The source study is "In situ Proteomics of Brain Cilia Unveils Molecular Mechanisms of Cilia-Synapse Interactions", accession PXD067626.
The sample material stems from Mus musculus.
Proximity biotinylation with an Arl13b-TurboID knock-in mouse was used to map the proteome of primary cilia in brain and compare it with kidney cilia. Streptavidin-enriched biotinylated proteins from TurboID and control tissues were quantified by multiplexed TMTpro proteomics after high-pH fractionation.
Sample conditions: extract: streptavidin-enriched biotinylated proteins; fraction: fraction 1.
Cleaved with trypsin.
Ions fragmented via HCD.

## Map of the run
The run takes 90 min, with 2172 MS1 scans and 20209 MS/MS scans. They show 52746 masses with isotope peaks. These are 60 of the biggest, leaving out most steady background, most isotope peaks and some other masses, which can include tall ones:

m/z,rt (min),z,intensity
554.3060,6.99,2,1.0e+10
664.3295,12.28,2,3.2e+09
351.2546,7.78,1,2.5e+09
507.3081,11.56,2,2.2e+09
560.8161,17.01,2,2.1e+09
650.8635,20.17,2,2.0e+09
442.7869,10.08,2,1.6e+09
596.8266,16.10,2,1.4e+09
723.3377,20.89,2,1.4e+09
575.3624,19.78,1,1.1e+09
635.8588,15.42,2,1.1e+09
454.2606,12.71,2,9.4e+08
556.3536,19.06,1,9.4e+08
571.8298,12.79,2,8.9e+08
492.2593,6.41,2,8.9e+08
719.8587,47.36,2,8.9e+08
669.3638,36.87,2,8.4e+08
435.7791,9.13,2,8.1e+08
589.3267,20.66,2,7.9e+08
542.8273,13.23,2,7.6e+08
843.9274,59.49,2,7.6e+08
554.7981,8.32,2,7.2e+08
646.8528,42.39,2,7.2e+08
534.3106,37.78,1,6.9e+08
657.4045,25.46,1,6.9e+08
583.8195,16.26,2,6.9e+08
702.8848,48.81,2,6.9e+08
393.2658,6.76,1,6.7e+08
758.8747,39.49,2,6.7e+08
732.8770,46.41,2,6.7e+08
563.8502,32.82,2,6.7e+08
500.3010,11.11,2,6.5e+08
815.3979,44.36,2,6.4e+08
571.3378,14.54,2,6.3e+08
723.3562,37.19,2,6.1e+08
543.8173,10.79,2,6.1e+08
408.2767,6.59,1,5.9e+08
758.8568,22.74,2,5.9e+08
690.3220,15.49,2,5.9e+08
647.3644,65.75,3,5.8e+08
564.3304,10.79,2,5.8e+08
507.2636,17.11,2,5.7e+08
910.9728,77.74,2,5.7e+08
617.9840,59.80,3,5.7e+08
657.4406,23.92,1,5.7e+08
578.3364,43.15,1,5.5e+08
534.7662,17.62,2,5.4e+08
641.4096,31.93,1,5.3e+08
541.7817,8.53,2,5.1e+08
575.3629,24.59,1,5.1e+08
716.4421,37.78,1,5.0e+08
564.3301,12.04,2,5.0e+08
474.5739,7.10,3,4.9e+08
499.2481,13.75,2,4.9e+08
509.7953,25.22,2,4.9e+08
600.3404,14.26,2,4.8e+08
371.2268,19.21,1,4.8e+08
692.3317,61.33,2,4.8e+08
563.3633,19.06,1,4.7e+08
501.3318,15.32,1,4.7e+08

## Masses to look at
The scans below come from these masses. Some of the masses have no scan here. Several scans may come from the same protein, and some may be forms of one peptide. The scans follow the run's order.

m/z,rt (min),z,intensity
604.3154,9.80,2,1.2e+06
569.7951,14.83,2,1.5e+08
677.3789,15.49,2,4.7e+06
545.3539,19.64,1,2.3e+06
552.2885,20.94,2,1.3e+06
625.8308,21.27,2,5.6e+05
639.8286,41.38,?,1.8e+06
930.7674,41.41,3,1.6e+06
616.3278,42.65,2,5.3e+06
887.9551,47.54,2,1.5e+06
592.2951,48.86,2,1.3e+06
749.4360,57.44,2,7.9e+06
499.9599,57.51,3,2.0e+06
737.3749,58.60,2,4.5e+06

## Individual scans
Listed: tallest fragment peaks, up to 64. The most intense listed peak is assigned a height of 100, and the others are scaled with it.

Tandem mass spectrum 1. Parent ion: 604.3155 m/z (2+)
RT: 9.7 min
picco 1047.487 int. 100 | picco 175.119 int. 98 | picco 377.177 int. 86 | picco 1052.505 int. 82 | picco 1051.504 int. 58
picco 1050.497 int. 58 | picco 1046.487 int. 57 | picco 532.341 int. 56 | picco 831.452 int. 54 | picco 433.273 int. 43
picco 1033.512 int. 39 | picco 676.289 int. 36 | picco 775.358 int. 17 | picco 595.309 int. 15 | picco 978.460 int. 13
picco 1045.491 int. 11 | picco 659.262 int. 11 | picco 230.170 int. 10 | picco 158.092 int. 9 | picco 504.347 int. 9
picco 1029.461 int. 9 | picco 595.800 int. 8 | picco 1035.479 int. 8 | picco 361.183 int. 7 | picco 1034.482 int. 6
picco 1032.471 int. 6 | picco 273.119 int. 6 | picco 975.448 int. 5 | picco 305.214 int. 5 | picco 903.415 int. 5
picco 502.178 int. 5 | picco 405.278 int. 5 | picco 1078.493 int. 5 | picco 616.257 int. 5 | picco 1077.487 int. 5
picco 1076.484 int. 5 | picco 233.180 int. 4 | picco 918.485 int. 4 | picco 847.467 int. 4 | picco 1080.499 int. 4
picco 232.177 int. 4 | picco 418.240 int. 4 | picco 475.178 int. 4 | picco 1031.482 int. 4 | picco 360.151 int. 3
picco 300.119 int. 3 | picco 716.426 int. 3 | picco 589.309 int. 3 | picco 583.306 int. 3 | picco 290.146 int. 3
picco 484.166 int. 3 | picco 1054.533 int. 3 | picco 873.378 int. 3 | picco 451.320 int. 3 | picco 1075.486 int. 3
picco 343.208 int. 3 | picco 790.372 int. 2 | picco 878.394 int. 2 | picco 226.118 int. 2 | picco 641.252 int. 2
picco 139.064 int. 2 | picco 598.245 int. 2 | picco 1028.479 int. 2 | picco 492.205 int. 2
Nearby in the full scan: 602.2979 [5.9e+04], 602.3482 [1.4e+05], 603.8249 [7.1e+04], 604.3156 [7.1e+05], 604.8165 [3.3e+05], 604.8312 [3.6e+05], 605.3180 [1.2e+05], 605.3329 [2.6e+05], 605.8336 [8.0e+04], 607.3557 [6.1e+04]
Proposed peptide: [TMTpro]-QVPSDSDR (confidence 99%)
Matched peaks: 158.092 -> y1-NH3; 175.119 -> y1; 273.119 -> y2-NH3; 290.146 -> y2; 300.119 -> int PSD; 305.214 -> intact tag; 360.151 -> y3-NH3; 377.177 -> y3; 405.278 -> a1; 433.273 -> b1; 475.178 -> y4-NH3; 492.205 -> y4; 502.178 -> int PSDSD; 504.347 -> a2; 532.341 -> b2; 595.309 -> p-H2O++; 595.800 -> p-NH3++; 659.262 -> y6-NH3; 676.289 -> y6; 716.426 -> b4; 775.358 -> y7; 831.452 -> b5; 918.485 -> b6; 1033.512 -> b7

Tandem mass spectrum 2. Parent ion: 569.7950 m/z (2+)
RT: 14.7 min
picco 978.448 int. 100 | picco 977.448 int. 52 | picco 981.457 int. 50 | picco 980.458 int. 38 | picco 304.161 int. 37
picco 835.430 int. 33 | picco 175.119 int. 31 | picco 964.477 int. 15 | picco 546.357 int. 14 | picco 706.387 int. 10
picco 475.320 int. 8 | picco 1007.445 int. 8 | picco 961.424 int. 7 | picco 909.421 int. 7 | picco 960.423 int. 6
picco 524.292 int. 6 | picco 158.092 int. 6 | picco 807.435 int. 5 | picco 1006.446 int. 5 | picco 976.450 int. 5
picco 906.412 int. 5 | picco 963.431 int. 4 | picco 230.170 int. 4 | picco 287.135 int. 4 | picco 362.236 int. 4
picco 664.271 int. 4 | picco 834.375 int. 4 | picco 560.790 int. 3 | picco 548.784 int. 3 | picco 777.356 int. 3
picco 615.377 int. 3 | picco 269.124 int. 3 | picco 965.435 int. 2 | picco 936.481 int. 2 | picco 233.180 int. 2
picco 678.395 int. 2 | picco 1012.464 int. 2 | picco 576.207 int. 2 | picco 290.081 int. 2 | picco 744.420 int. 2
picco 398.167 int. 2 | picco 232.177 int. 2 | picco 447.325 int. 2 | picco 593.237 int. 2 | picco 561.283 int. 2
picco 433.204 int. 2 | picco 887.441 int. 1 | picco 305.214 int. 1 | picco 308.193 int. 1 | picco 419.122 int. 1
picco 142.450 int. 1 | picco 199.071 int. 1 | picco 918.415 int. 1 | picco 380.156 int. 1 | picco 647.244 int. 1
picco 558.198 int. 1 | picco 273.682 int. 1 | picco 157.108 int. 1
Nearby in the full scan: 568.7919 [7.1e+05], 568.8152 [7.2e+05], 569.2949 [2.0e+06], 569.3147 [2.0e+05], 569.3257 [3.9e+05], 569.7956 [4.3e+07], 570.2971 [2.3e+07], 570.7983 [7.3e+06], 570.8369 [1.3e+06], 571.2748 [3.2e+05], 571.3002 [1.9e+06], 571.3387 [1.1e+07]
Proposed peptide: [TMTpro]-GLAC[Carbamidomethyl]EER (confidence 99%)
Matched peaks: 157.108 -> y1-H2O; 158.092 -> y1-NH3; 175.119 -> y1; 287.135 -> y2-NH3; 304.161 -> y2; 305.214 -> intact tag; 362.236 -> b1; 419.122 -> int C[Carbamidomethyl]EE; 433.204 -> y3; 447.325 -> a2; 475.320 -> b2; 546.357 -> b3; 560.790 -> p-H2O++; 561.283 -> p-NH3++; 576.207 -> y4-NH3; 593.237 -> y4; 647.244 -> y5-NH3; 664.271 -> y5; 678.395 -> a4; 706.387 -> b4; 777.356 -> y6; 807.435 -> a5; 835.430 -> b5; 936.481 -> a6; 964.477 -> b6

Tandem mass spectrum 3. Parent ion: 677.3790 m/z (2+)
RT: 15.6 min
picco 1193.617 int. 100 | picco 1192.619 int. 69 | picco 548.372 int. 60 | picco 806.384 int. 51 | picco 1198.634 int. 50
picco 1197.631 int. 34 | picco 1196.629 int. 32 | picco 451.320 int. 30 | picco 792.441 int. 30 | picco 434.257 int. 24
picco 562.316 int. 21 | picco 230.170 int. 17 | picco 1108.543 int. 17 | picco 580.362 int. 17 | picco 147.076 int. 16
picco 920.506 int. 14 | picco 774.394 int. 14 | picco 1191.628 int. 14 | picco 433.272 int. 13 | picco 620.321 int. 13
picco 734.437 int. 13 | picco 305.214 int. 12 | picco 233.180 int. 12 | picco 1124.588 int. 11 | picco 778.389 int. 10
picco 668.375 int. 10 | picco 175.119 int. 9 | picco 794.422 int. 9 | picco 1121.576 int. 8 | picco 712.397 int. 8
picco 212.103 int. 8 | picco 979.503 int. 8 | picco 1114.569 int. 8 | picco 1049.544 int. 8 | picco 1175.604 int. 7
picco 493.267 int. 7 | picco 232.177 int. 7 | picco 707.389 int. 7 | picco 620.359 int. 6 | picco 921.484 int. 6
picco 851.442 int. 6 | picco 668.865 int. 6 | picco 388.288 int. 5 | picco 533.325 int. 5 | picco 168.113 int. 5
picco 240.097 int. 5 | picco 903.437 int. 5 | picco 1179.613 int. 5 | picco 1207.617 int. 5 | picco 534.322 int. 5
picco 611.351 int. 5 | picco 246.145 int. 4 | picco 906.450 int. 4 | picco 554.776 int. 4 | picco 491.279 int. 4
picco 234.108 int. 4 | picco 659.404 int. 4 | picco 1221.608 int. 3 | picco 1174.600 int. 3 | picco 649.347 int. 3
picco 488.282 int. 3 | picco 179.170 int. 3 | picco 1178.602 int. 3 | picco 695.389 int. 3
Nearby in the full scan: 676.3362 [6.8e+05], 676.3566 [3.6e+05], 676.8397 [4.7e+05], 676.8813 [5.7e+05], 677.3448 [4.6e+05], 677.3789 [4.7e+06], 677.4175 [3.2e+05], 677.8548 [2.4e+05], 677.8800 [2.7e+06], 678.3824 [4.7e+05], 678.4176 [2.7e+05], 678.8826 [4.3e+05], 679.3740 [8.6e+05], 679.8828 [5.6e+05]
Proposed peptide: [TMTpro]-EGEGEPK[TMTpro] (confidence 95%)
Matched peaks: 305.214 -> intact tag; 434.257 -> b1; 451.320 -> y1; 491.279 -> b2; 548.372 -> y2; 620.321 -> b3; 659.404 -> y3-H2O; 668.375 -> p-H2O++; 668.865 -> p-NH3++; 734.437 -> y4; 778.389 -> a5; 806.384 -> b5; 903.437 -> b6; 920.506 -> y6

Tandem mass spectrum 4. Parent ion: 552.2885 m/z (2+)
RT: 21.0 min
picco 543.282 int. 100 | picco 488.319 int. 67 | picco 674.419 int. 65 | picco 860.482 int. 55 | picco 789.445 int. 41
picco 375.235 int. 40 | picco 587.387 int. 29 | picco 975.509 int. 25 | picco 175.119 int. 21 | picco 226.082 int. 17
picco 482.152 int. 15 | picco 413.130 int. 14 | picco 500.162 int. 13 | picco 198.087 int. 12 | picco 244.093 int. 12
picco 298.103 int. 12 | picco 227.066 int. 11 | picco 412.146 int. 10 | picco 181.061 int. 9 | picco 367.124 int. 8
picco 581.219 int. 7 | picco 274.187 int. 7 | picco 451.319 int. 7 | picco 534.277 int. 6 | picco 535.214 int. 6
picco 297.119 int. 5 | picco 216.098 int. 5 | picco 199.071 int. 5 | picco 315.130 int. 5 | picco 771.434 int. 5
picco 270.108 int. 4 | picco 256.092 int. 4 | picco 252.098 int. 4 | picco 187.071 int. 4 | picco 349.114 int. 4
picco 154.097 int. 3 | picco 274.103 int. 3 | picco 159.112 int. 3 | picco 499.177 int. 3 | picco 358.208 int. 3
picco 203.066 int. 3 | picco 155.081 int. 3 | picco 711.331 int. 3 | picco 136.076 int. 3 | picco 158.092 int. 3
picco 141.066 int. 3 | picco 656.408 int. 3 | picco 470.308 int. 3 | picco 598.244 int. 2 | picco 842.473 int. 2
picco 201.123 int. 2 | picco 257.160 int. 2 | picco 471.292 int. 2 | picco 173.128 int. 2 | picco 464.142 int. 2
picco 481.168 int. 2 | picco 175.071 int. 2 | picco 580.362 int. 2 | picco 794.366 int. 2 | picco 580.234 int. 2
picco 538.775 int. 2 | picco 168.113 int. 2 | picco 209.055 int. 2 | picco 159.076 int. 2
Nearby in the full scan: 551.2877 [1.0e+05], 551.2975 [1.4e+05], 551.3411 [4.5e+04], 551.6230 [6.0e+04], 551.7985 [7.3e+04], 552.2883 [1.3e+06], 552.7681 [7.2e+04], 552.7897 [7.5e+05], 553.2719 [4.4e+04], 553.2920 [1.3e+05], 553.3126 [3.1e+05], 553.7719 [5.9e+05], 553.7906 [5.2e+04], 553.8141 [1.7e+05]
Proposed peptide: QDADSVITVR (confidence 99%)
Matched peaks: 158.092 -> y1-NH3; 159.076 -> int DA-CO; 173.128 -> int TV-CO; 175.071 -> int DS-CO; 175.119 -> y1; 187.071 -> int DA; 201.123 -> int TV; 203.066 -> int DS; 216.098 -> a2; 226.082 -> b2-H2O; 227.066 -> b2-NH3; 244.093 -> b2; 256.092 -> int ADS-H2O; 257.160 -> y2-NH3; 274.103 -> int ADS; 274.187 -> y2; 297.119 -> b3-H2O; 298.103 -> b3-NH3; 315.130 -> b3; 358.208 -> y3-NH3; 375.235 -> y3; 412.146 -> b4-H2O; 413.130 -> b4-NH3; 470.308 -> y4-H2O; 471.292 -> y4-NH3; 488.319 -> y4; 499.177 -> b5-H2O; 500.162 -> b5-NH3; 543.282 -> p-H2O++; 587.387 -> y5; 598.244 -> b6-H2O; 656.408 -> y6-H2O; 674.419 -> y6; 711.331 -> b7-H2O; 771.434 -> y7-H2O; 789.445 -> y7; 842.473 -> y8-H2O; 860.482 -> y8; 975.509 -> y9

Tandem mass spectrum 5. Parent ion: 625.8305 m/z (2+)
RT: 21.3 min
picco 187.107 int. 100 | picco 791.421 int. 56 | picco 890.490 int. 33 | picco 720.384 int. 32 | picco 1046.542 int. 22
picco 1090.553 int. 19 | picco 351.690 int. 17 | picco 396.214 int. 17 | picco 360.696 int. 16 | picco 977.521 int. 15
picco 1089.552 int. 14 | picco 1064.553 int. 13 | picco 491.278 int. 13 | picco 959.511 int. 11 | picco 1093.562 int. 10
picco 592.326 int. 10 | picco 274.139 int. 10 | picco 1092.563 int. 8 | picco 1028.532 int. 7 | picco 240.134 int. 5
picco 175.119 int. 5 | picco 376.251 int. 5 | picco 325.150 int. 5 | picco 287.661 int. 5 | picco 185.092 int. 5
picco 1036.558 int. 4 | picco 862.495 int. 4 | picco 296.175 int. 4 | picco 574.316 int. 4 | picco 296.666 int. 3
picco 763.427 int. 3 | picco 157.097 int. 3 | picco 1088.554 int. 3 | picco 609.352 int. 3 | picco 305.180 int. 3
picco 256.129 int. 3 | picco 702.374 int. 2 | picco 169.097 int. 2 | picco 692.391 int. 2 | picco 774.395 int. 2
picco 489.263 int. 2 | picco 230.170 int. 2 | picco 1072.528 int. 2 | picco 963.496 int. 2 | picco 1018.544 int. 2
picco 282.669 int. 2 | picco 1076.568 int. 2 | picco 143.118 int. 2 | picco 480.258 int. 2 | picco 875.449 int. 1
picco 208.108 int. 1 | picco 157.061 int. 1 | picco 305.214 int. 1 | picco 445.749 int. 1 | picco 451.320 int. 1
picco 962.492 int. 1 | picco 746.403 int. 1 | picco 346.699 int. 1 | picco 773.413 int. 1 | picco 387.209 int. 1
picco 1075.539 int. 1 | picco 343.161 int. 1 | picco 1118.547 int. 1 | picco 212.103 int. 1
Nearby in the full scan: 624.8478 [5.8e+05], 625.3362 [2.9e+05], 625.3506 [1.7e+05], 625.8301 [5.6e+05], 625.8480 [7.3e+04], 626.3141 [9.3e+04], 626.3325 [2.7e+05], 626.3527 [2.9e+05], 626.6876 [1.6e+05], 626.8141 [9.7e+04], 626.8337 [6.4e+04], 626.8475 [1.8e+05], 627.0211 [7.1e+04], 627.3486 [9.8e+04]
Proposed peptide: [TMTpro]-ADTQAVSSPA (confidence 99%)
Matched peaks: 157.097 -> int SP-CO; 169.097 -> y2-H2O; 185.092 -> int SP; 187.107 -> y2; 256.129 -> y3-H2O; 274.139 -> y3; 305.214 -> intact tag; 343.161 -> y4-H2O; 376.251 -> b1; 491.278 -> b2; 574.316 -> b3-H2O; 592.326 -> b3; 692.391 -> a4; 702.374 -> b4-H2O; 720.384 -> b4; 763.427 -> a5; 773.413 -> b5-H2O; 774.395 -> b5-NH3; 791.421 -> b5; 862.495 -> a6; 890.490 -> b6; 959.511 -> b7-H2O; 977.521 -> b7; 1036.558 -> a8; 1046.542 -> b8-H2O; 1064.553 -> b8

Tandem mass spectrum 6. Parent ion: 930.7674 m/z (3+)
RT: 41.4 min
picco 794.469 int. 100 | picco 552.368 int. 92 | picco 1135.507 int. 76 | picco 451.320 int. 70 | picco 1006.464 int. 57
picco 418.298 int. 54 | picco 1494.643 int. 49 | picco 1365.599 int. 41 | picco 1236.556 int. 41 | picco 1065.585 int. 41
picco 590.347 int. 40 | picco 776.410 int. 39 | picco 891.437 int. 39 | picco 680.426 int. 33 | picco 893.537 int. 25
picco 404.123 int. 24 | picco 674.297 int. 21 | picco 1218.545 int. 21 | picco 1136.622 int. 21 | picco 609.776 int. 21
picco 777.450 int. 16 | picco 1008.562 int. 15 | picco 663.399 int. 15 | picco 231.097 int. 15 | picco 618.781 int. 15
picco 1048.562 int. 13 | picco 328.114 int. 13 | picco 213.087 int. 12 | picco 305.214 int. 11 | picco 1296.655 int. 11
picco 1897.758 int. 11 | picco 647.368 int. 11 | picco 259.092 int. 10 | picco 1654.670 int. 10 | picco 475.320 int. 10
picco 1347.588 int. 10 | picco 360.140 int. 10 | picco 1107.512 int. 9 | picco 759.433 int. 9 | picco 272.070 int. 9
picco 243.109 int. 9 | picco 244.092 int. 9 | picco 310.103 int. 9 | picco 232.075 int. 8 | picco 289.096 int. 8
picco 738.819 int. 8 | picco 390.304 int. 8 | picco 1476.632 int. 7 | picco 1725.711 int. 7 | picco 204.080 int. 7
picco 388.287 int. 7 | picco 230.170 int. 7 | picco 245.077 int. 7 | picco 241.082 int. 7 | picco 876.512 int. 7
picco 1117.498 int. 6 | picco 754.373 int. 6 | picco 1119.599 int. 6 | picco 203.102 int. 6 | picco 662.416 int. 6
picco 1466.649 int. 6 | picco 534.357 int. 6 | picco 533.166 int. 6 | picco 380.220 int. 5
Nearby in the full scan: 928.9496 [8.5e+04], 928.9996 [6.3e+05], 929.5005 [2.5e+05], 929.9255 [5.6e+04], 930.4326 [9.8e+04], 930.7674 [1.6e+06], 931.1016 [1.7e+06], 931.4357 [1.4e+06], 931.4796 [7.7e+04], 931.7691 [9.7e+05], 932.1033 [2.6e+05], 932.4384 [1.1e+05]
Proposed peptide: [TMTpro]-IGDGEDDETEEC[Carbamidomethyl]AGDVNQTK[TMTpro] (confidence 99%)
Matched peaks: 203.102 -> int ET-CO; 204.080 -> int C[Carbamidomethyl]A-CO; 213.087 -> int ET-H2O; 231.097 -> int ET; 232.075 -> int C[Carbamidomethyl]A; 241.082 -> int EE-H2O; 243.109 -> int NQ; 244.092 -> int AGD; 245.077 -> int ED; 259.092 -> int EE; 289.096 -> int C[Carbamidomethyl]AG; 305.214 -> intact tag; 360.140 -> int ETE; 390.304 -> a1; 404.123 -> int C[Carbamidomethyl]AGD; 418.298 -> b1; 451.320 -> y1; 475.320 -> b2; 534.357 -> y2-H2O; 552.368 -> y2; 590.347 -> b3; 647.368 -> b4; 662.416 -> y3-H2O; 663.399 -> y3-NH3; 680.426 -> y3; 776.410 -> b5; 777.450 -> y4-NH3; 794.469 -> y4; 876.512 -> y5-NH3; 891.437 -> b6; 893.537 -> y5; 1006.464 -> b7; 1008.562 -> y6; 1048.562 -> y7-NH3; 1065.585 -> y7; 1107.512 -> a8; 1117.498 -> b8-H2O; 1119.599 -> y8-NH3; 1135.507 -> b8; 1136.622 -> y8; 1218.545 -> b9-H2O; 1236.556 -> b9; 1296.655 -> y9; 1347.588 -> b10-H2O; 1365.599 -> b10; 1466.649 -> a11; 1476.632 -> b11-H2O; 1494.643 -> b11; 1654.670 -> b12; 1725.711 -> b13; 1897.758 -> b15

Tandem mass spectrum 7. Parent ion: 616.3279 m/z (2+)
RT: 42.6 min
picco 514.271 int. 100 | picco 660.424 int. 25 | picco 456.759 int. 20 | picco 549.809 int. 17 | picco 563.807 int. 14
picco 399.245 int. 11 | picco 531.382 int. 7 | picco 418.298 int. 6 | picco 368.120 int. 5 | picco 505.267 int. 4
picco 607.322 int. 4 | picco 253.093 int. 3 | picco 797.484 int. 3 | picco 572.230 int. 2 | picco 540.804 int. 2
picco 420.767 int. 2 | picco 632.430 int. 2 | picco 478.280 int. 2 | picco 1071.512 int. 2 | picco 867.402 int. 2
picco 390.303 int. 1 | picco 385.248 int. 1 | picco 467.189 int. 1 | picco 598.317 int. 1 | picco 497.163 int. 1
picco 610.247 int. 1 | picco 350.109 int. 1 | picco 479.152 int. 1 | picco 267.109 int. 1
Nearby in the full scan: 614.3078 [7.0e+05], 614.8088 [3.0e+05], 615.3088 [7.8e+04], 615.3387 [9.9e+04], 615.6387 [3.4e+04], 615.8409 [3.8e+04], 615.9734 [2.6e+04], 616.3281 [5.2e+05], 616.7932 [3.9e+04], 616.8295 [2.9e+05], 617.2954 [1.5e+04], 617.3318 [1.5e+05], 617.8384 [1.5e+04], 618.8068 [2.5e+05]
Proposed peptide: [TMTpro]-ILEHDDVS (confidence 99%)
Matched peaks: 253.093 -> int HD; 267.109 -> int EH; 368.120 -> int HDD; 390.303 -> a1; 399.245 -> b4++; 418.298 -> b1; 456.759 -> b5++; 467.189 -> int HDDV; 497.163 -> int EHDD; 505.267 -> b6-H2O++; 514.271 -> b6++; 531.382 -> b2; 563.807 -> b7++; 572.230 -> y5; 607.322 -> p-H2O++; 632.430 -> a3; 660.424 -> b3; 797.484 -> b4

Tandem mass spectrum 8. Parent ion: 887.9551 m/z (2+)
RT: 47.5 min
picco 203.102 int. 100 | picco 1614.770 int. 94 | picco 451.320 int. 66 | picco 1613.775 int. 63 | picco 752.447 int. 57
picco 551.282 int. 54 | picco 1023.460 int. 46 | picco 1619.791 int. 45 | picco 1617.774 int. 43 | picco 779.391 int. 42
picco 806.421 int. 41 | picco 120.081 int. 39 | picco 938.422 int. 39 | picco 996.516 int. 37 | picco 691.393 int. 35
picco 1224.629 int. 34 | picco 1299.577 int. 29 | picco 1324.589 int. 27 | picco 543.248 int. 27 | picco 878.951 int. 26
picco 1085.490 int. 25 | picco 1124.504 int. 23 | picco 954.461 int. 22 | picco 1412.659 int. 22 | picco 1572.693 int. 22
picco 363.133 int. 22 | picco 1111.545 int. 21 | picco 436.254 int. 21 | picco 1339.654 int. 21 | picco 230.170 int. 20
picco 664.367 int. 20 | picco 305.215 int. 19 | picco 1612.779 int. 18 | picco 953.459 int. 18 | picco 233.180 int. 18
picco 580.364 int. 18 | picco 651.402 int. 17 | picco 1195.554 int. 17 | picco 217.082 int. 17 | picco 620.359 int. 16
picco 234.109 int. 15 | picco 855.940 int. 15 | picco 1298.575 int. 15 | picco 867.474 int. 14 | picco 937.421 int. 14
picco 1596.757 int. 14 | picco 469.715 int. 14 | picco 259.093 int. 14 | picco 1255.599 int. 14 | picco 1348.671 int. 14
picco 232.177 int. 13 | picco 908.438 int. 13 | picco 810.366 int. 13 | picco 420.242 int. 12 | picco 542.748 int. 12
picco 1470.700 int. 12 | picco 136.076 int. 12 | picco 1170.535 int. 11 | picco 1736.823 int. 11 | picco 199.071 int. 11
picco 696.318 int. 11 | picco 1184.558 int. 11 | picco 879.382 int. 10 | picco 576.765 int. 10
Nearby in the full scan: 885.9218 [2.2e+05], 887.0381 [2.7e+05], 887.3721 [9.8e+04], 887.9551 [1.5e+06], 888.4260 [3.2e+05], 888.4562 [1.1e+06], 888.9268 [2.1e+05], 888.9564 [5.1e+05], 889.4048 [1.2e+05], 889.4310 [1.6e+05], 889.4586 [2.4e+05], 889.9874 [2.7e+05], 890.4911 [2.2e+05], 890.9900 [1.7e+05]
Proposed peptide: [TMTpro]-MDIDEDTAEK[TMTpro] (confidence 99%)
Matched peaks: 305.215 -> intact tag; 436.254 -> b1; 451.320 -> y1; 551.282 -> b2; 580.364 -> y2; 651.402 -> y3; 664.367 -> b3; 752.447 -> y4; 779.391 -> b4; 867.474 -> y5; 878.951 -> p-H2O++; 908.438 -> b5; 996.516 -> y6; 1023.460 -> b6; 1111.545 -> y7; 1124.504 -> b7; 1195.554 -> b8; 1224.629 -> y8; 1324.589 -> b9; 1339.654 -> y9

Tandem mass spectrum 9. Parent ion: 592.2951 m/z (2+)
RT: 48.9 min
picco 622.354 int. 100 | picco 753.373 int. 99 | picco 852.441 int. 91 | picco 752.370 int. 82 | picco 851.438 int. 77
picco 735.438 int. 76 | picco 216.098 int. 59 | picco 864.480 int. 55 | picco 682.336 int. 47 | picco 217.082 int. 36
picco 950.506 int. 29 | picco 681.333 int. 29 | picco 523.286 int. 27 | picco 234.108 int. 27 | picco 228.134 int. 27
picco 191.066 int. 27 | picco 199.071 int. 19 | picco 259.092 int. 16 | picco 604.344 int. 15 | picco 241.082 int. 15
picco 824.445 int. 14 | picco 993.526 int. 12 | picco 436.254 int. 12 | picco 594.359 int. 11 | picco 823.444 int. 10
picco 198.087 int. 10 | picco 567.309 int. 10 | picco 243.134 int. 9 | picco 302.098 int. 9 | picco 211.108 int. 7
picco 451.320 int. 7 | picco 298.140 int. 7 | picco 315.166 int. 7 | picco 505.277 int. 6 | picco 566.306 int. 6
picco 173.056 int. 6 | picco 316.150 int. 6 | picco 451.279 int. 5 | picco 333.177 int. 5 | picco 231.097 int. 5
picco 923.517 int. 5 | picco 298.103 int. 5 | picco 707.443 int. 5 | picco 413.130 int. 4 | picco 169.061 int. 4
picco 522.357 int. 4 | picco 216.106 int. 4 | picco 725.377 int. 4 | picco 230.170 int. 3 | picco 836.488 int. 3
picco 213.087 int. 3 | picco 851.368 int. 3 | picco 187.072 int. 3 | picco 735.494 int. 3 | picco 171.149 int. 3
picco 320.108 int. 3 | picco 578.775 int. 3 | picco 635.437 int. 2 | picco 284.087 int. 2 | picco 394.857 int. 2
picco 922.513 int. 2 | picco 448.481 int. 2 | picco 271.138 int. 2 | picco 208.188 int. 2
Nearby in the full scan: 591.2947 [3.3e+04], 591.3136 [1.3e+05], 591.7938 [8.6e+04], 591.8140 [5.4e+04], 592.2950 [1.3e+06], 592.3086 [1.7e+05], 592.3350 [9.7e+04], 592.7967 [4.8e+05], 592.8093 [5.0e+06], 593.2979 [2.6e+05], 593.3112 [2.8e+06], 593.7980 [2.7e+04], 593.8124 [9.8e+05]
Proposed peptide: [TMTpro]-MSVIEEGD (confidence 99%)
Matched peaks: 173.056 -> y2-H2O; 191.066 -> y2; 302.098 -> y3-H2O; 320.108 -> y3; 436.254 -> b1; 505.277 -> b2-H2O; 523.286 -> b2; 594.359 -> a3; 604.344 -> b3-H2O; 622.354 -> b3; 707.443 -> a4; 735.438 -> b4; 836.488 -> a5; 864.480 -> b5; 993.526 -> b6

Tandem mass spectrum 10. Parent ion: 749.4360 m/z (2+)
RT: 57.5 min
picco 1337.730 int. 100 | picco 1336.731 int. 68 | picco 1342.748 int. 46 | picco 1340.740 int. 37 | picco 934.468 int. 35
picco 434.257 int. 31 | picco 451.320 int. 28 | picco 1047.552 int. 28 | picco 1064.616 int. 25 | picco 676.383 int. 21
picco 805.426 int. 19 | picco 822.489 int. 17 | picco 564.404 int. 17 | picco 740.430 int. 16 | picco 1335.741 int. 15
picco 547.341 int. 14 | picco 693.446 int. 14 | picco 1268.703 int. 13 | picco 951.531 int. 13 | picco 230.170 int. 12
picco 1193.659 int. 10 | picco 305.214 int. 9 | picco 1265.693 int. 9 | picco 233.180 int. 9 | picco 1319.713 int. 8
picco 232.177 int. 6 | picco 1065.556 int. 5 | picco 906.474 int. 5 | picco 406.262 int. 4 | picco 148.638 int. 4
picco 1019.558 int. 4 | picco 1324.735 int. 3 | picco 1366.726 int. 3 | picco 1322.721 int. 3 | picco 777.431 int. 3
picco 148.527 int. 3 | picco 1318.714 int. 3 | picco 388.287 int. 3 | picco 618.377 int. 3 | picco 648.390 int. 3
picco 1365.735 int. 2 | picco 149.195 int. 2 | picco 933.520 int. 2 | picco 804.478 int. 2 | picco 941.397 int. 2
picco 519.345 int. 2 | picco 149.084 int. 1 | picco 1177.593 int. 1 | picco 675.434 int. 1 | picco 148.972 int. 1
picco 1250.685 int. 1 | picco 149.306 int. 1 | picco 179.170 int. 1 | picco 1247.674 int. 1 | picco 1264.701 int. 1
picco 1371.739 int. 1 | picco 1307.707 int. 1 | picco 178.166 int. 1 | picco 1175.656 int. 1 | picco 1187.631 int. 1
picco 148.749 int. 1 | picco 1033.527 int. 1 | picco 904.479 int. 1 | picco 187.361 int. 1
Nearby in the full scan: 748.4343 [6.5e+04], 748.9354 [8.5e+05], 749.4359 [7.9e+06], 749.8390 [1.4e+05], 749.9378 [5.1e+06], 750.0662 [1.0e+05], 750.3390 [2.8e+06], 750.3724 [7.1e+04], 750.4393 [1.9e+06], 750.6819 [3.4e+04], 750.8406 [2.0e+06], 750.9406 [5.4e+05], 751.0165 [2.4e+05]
Proposed peptide: [TMTpro]-ELEEELK[TMTpro] (confidence 80%); alternatively [TMTpro]-EIEEELK[TMTpro] (confidence 15%)
Matched peaks (top candidate): 305.214 -> intact tag; 406.262 -> a1; 434.257 -> b1; 451.320 -> y1; 519.345 -> a2; 547.341 -> b2; 564.404 -> y2; 648.390 -> a3; 675.434 -> y3-H2O; 676.383 -> b3; 693.446 -> y3; 740.430 -> p-H2O++; 777.431 -> a4; 804.478 -> y4-H2O; 805.426 -> b4; 822.489 -> y4; 906.474 -> a5; 933.520 -> y5-H2O; 934.468 -> b5; 951.531 -> y5; 1019.558 -> a6; 1047.552 -> b6; 1064.616 -> y6

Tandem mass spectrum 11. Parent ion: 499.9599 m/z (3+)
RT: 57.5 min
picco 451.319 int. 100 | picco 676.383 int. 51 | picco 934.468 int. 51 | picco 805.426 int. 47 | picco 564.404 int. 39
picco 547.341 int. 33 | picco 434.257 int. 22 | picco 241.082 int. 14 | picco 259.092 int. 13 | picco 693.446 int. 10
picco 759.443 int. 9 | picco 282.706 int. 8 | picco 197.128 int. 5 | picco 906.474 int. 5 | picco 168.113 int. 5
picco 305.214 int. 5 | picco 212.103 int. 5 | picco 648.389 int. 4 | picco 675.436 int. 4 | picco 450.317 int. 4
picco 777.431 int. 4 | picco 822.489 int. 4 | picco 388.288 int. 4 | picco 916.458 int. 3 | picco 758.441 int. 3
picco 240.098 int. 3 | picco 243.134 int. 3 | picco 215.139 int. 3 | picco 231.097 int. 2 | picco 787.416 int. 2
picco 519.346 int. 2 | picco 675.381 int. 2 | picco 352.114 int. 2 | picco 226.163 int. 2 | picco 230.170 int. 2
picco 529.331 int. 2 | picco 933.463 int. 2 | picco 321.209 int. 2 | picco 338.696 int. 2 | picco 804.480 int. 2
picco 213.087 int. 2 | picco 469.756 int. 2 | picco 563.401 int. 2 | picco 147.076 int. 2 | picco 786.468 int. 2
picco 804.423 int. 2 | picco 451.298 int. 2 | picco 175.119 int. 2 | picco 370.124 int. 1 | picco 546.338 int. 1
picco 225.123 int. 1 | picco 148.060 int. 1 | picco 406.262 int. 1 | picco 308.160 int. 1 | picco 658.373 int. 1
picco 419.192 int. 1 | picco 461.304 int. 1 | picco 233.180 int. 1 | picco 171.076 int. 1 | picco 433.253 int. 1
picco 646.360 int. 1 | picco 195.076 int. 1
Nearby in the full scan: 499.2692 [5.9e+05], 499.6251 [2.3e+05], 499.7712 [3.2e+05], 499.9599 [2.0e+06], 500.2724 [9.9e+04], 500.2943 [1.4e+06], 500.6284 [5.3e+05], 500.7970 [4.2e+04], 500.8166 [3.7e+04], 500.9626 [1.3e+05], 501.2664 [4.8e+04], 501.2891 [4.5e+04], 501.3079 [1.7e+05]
Proposed peptide: [TMTpro]-ELEEELK[TMTpro] (confidence 80%); alternatively [TMTpro]-EIEEELK[TMTpro] (confidence 15%)
Matched peaks (top candidate): 215.139 -> int LE-CO; 225.123 -> int LE-H2O; 226.163 -> y1++; 231.097 -> int EE-CO; 241.082 -> int EE-H2O; 243.134 -> int LE; 259.092 -> int EE; 282.706 -> y2++; 305.214 -> intact tag; 406.262 -> a1; 434.257 -> b1; 451.319 -> y1; 519.346 -> a2; 529.331 -> b2-H2O; 547.341 -> b2; 564.404 -> y2; 648.389 -> a3; 658.373 -> b3-H2O; 675.436 -> y3-H2O; 676.383 -> b3; 693.446 -> y3; 777.431 -> a4; 787.416 -> b4-H2O; 804.480 -> y4-H2O; 805.426 -> b4; 822.489 -> y4; 906.474 -> a5; 916.458 -> b5-H2O; 934.468 -> b5

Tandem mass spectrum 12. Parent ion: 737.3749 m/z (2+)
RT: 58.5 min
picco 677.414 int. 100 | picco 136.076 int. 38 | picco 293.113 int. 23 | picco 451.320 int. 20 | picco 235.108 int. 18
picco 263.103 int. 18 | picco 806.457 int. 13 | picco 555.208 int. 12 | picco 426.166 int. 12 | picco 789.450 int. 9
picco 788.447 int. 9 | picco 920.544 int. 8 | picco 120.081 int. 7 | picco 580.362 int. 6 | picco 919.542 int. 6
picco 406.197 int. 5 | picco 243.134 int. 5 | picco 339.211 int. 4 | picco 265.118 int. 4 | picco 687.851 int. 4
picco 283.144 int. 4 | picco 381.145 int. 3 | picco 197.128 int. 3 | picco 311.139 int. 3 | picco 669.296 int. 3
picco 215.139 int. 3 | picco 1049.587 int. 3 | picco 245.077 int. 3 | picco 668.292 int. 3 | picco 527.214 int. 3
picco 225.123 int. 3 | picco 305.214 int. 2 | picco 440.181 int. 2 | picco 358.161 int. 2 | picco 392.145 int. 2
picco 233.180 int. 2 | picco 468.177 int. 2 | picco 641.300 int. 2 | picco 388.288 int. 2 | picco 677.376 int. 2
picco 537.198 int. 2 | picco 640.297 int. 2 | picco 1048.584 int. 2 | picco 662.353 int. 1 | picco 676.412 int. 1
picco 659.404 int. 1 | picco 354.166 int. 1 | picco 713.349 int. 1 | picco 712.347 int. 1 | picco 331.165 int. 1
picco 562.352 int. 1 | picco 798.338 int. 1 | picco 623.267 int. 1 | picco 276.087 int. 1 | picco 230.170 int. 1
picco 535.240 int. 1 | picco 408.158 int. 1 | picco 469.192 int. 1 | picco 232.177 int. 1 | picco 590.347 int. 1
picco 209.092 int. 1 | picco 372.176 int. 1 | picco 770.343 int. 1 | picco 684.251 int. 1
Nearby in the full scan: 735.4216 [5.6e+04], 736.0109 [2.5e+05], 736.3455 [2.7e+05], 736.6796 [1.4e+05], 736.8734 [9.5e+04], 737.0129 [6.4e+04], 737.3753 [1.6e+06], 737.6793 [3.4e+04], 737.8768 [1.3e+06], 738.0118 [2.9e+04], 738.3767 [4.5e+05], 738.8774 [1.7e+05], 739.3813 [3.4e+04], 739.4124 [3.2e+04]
Proposed peptide: DFYELEPEK[TMTpro] (confidence 99%)
Matched peaks: 120.081 -> immonium F; 136.076 -> immonium Y; 215.139 -> int EL-CO; 225.123 -> int EL-H2O; 235.108 -> a2; 243.134 -> int EL; 263.103 -> b2; 265.118 -> int YE-CO; 283.144 -> int FY-CO; 293.113 -> int YE; 305.214 -> intact tag; 311.139 -> int FY; 354.166 -> int ELE-H2O; 372.176 -> int ELE; 406.197 -> int YEL; 408.158 -> b3-H2O; 426.166 -> b3; 440.181 -> int FYE; 451.320 -> y1; 527.214 -> a4; 535.240 -> int YELE; 537.198 -> b4-H2O; 555.208 -> b4; 562.352 -> y2-H2O; 580.362 -> y2; 640.297 -> a5; 659.404 -> y3-H2O; 668.292 -> b5; 677.414 -> y3; 788.447 -> y4-H2O; 789.450 -> y4-H2O M+1; 806.457 -> y4; 919.542 -> y5; 1048.584 -> y6

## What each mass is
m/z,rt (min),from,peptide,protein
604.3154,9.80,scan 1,[TMTpro]-QVPSDSDR,Lyrm2
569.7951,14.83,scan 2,[TMTpro]-GLAC[Carbamidomethyl]EER,Gdap1l1
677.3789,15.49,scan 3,[TMTpro]-EGEGEPK[TMTpro],Mapk8ip3
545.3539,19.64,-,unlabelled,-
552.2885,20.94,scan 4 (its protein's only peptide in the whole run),QDADSVITVR,Acbd3 (rests on one peptide)
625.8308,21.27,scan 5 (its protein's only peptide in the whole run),[TMTpro]-ADTQAVSSPA,Rps6kc1 (rests on one peptide)
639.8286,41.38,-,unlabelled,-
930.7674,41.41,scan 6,[TMTpro]-IGDGEDDETEEC[Carbamidomethyl]AGDVNQTK[TMTpro],Mapk8ip3
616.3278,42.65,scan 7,[TMTpro]-ILEHDDVS,Gdap1l1
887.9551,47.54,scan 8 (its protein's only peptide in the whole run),[TMTpro]-MDIDEDTAEK[TMTpro],Hsd17b7 (rests on one peptide)
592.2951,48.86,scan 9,[TMTpro]-MSVIEEGD,Pygb
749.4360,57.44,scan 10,[TMTpro]-ELEEELK[TMTpro] (I or L uncertain),Mapk8ip3 (or a close relative)
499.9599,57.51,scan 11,[TMTpro]-ELEEELK[TMTpro] (I or L uncertain),Mapk8ip3 (or a close relative)
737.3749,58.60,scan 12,DFYELEPEK[TMTpro],Pygb

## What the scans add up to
- Scans 2 and 7: 2 peptides of Ganglioside-induced differentiation-associated protein 1-like 1 (Gdap1l1, Q8VE33). These scans cover residues 72-78 and 221-228 of its 370 residues.
- Scans 3, 6, 10 and 11: 3 peptides of C-Jun-amino-terminal kinase-interacting protein 3 (Mapk8ip3, Q9ESN9). These scans cover residues 479-485, 744-750 and 1297-1316 of its 1337 residues. 1 of the peptides could also come from a close relative.
- Scans 9 and 12: 2 peptides of Glycogen phosphorylase, brain form (Pygb, Q8CI94). These scans cover residues 429-436 and 471-479 of its 843 residues.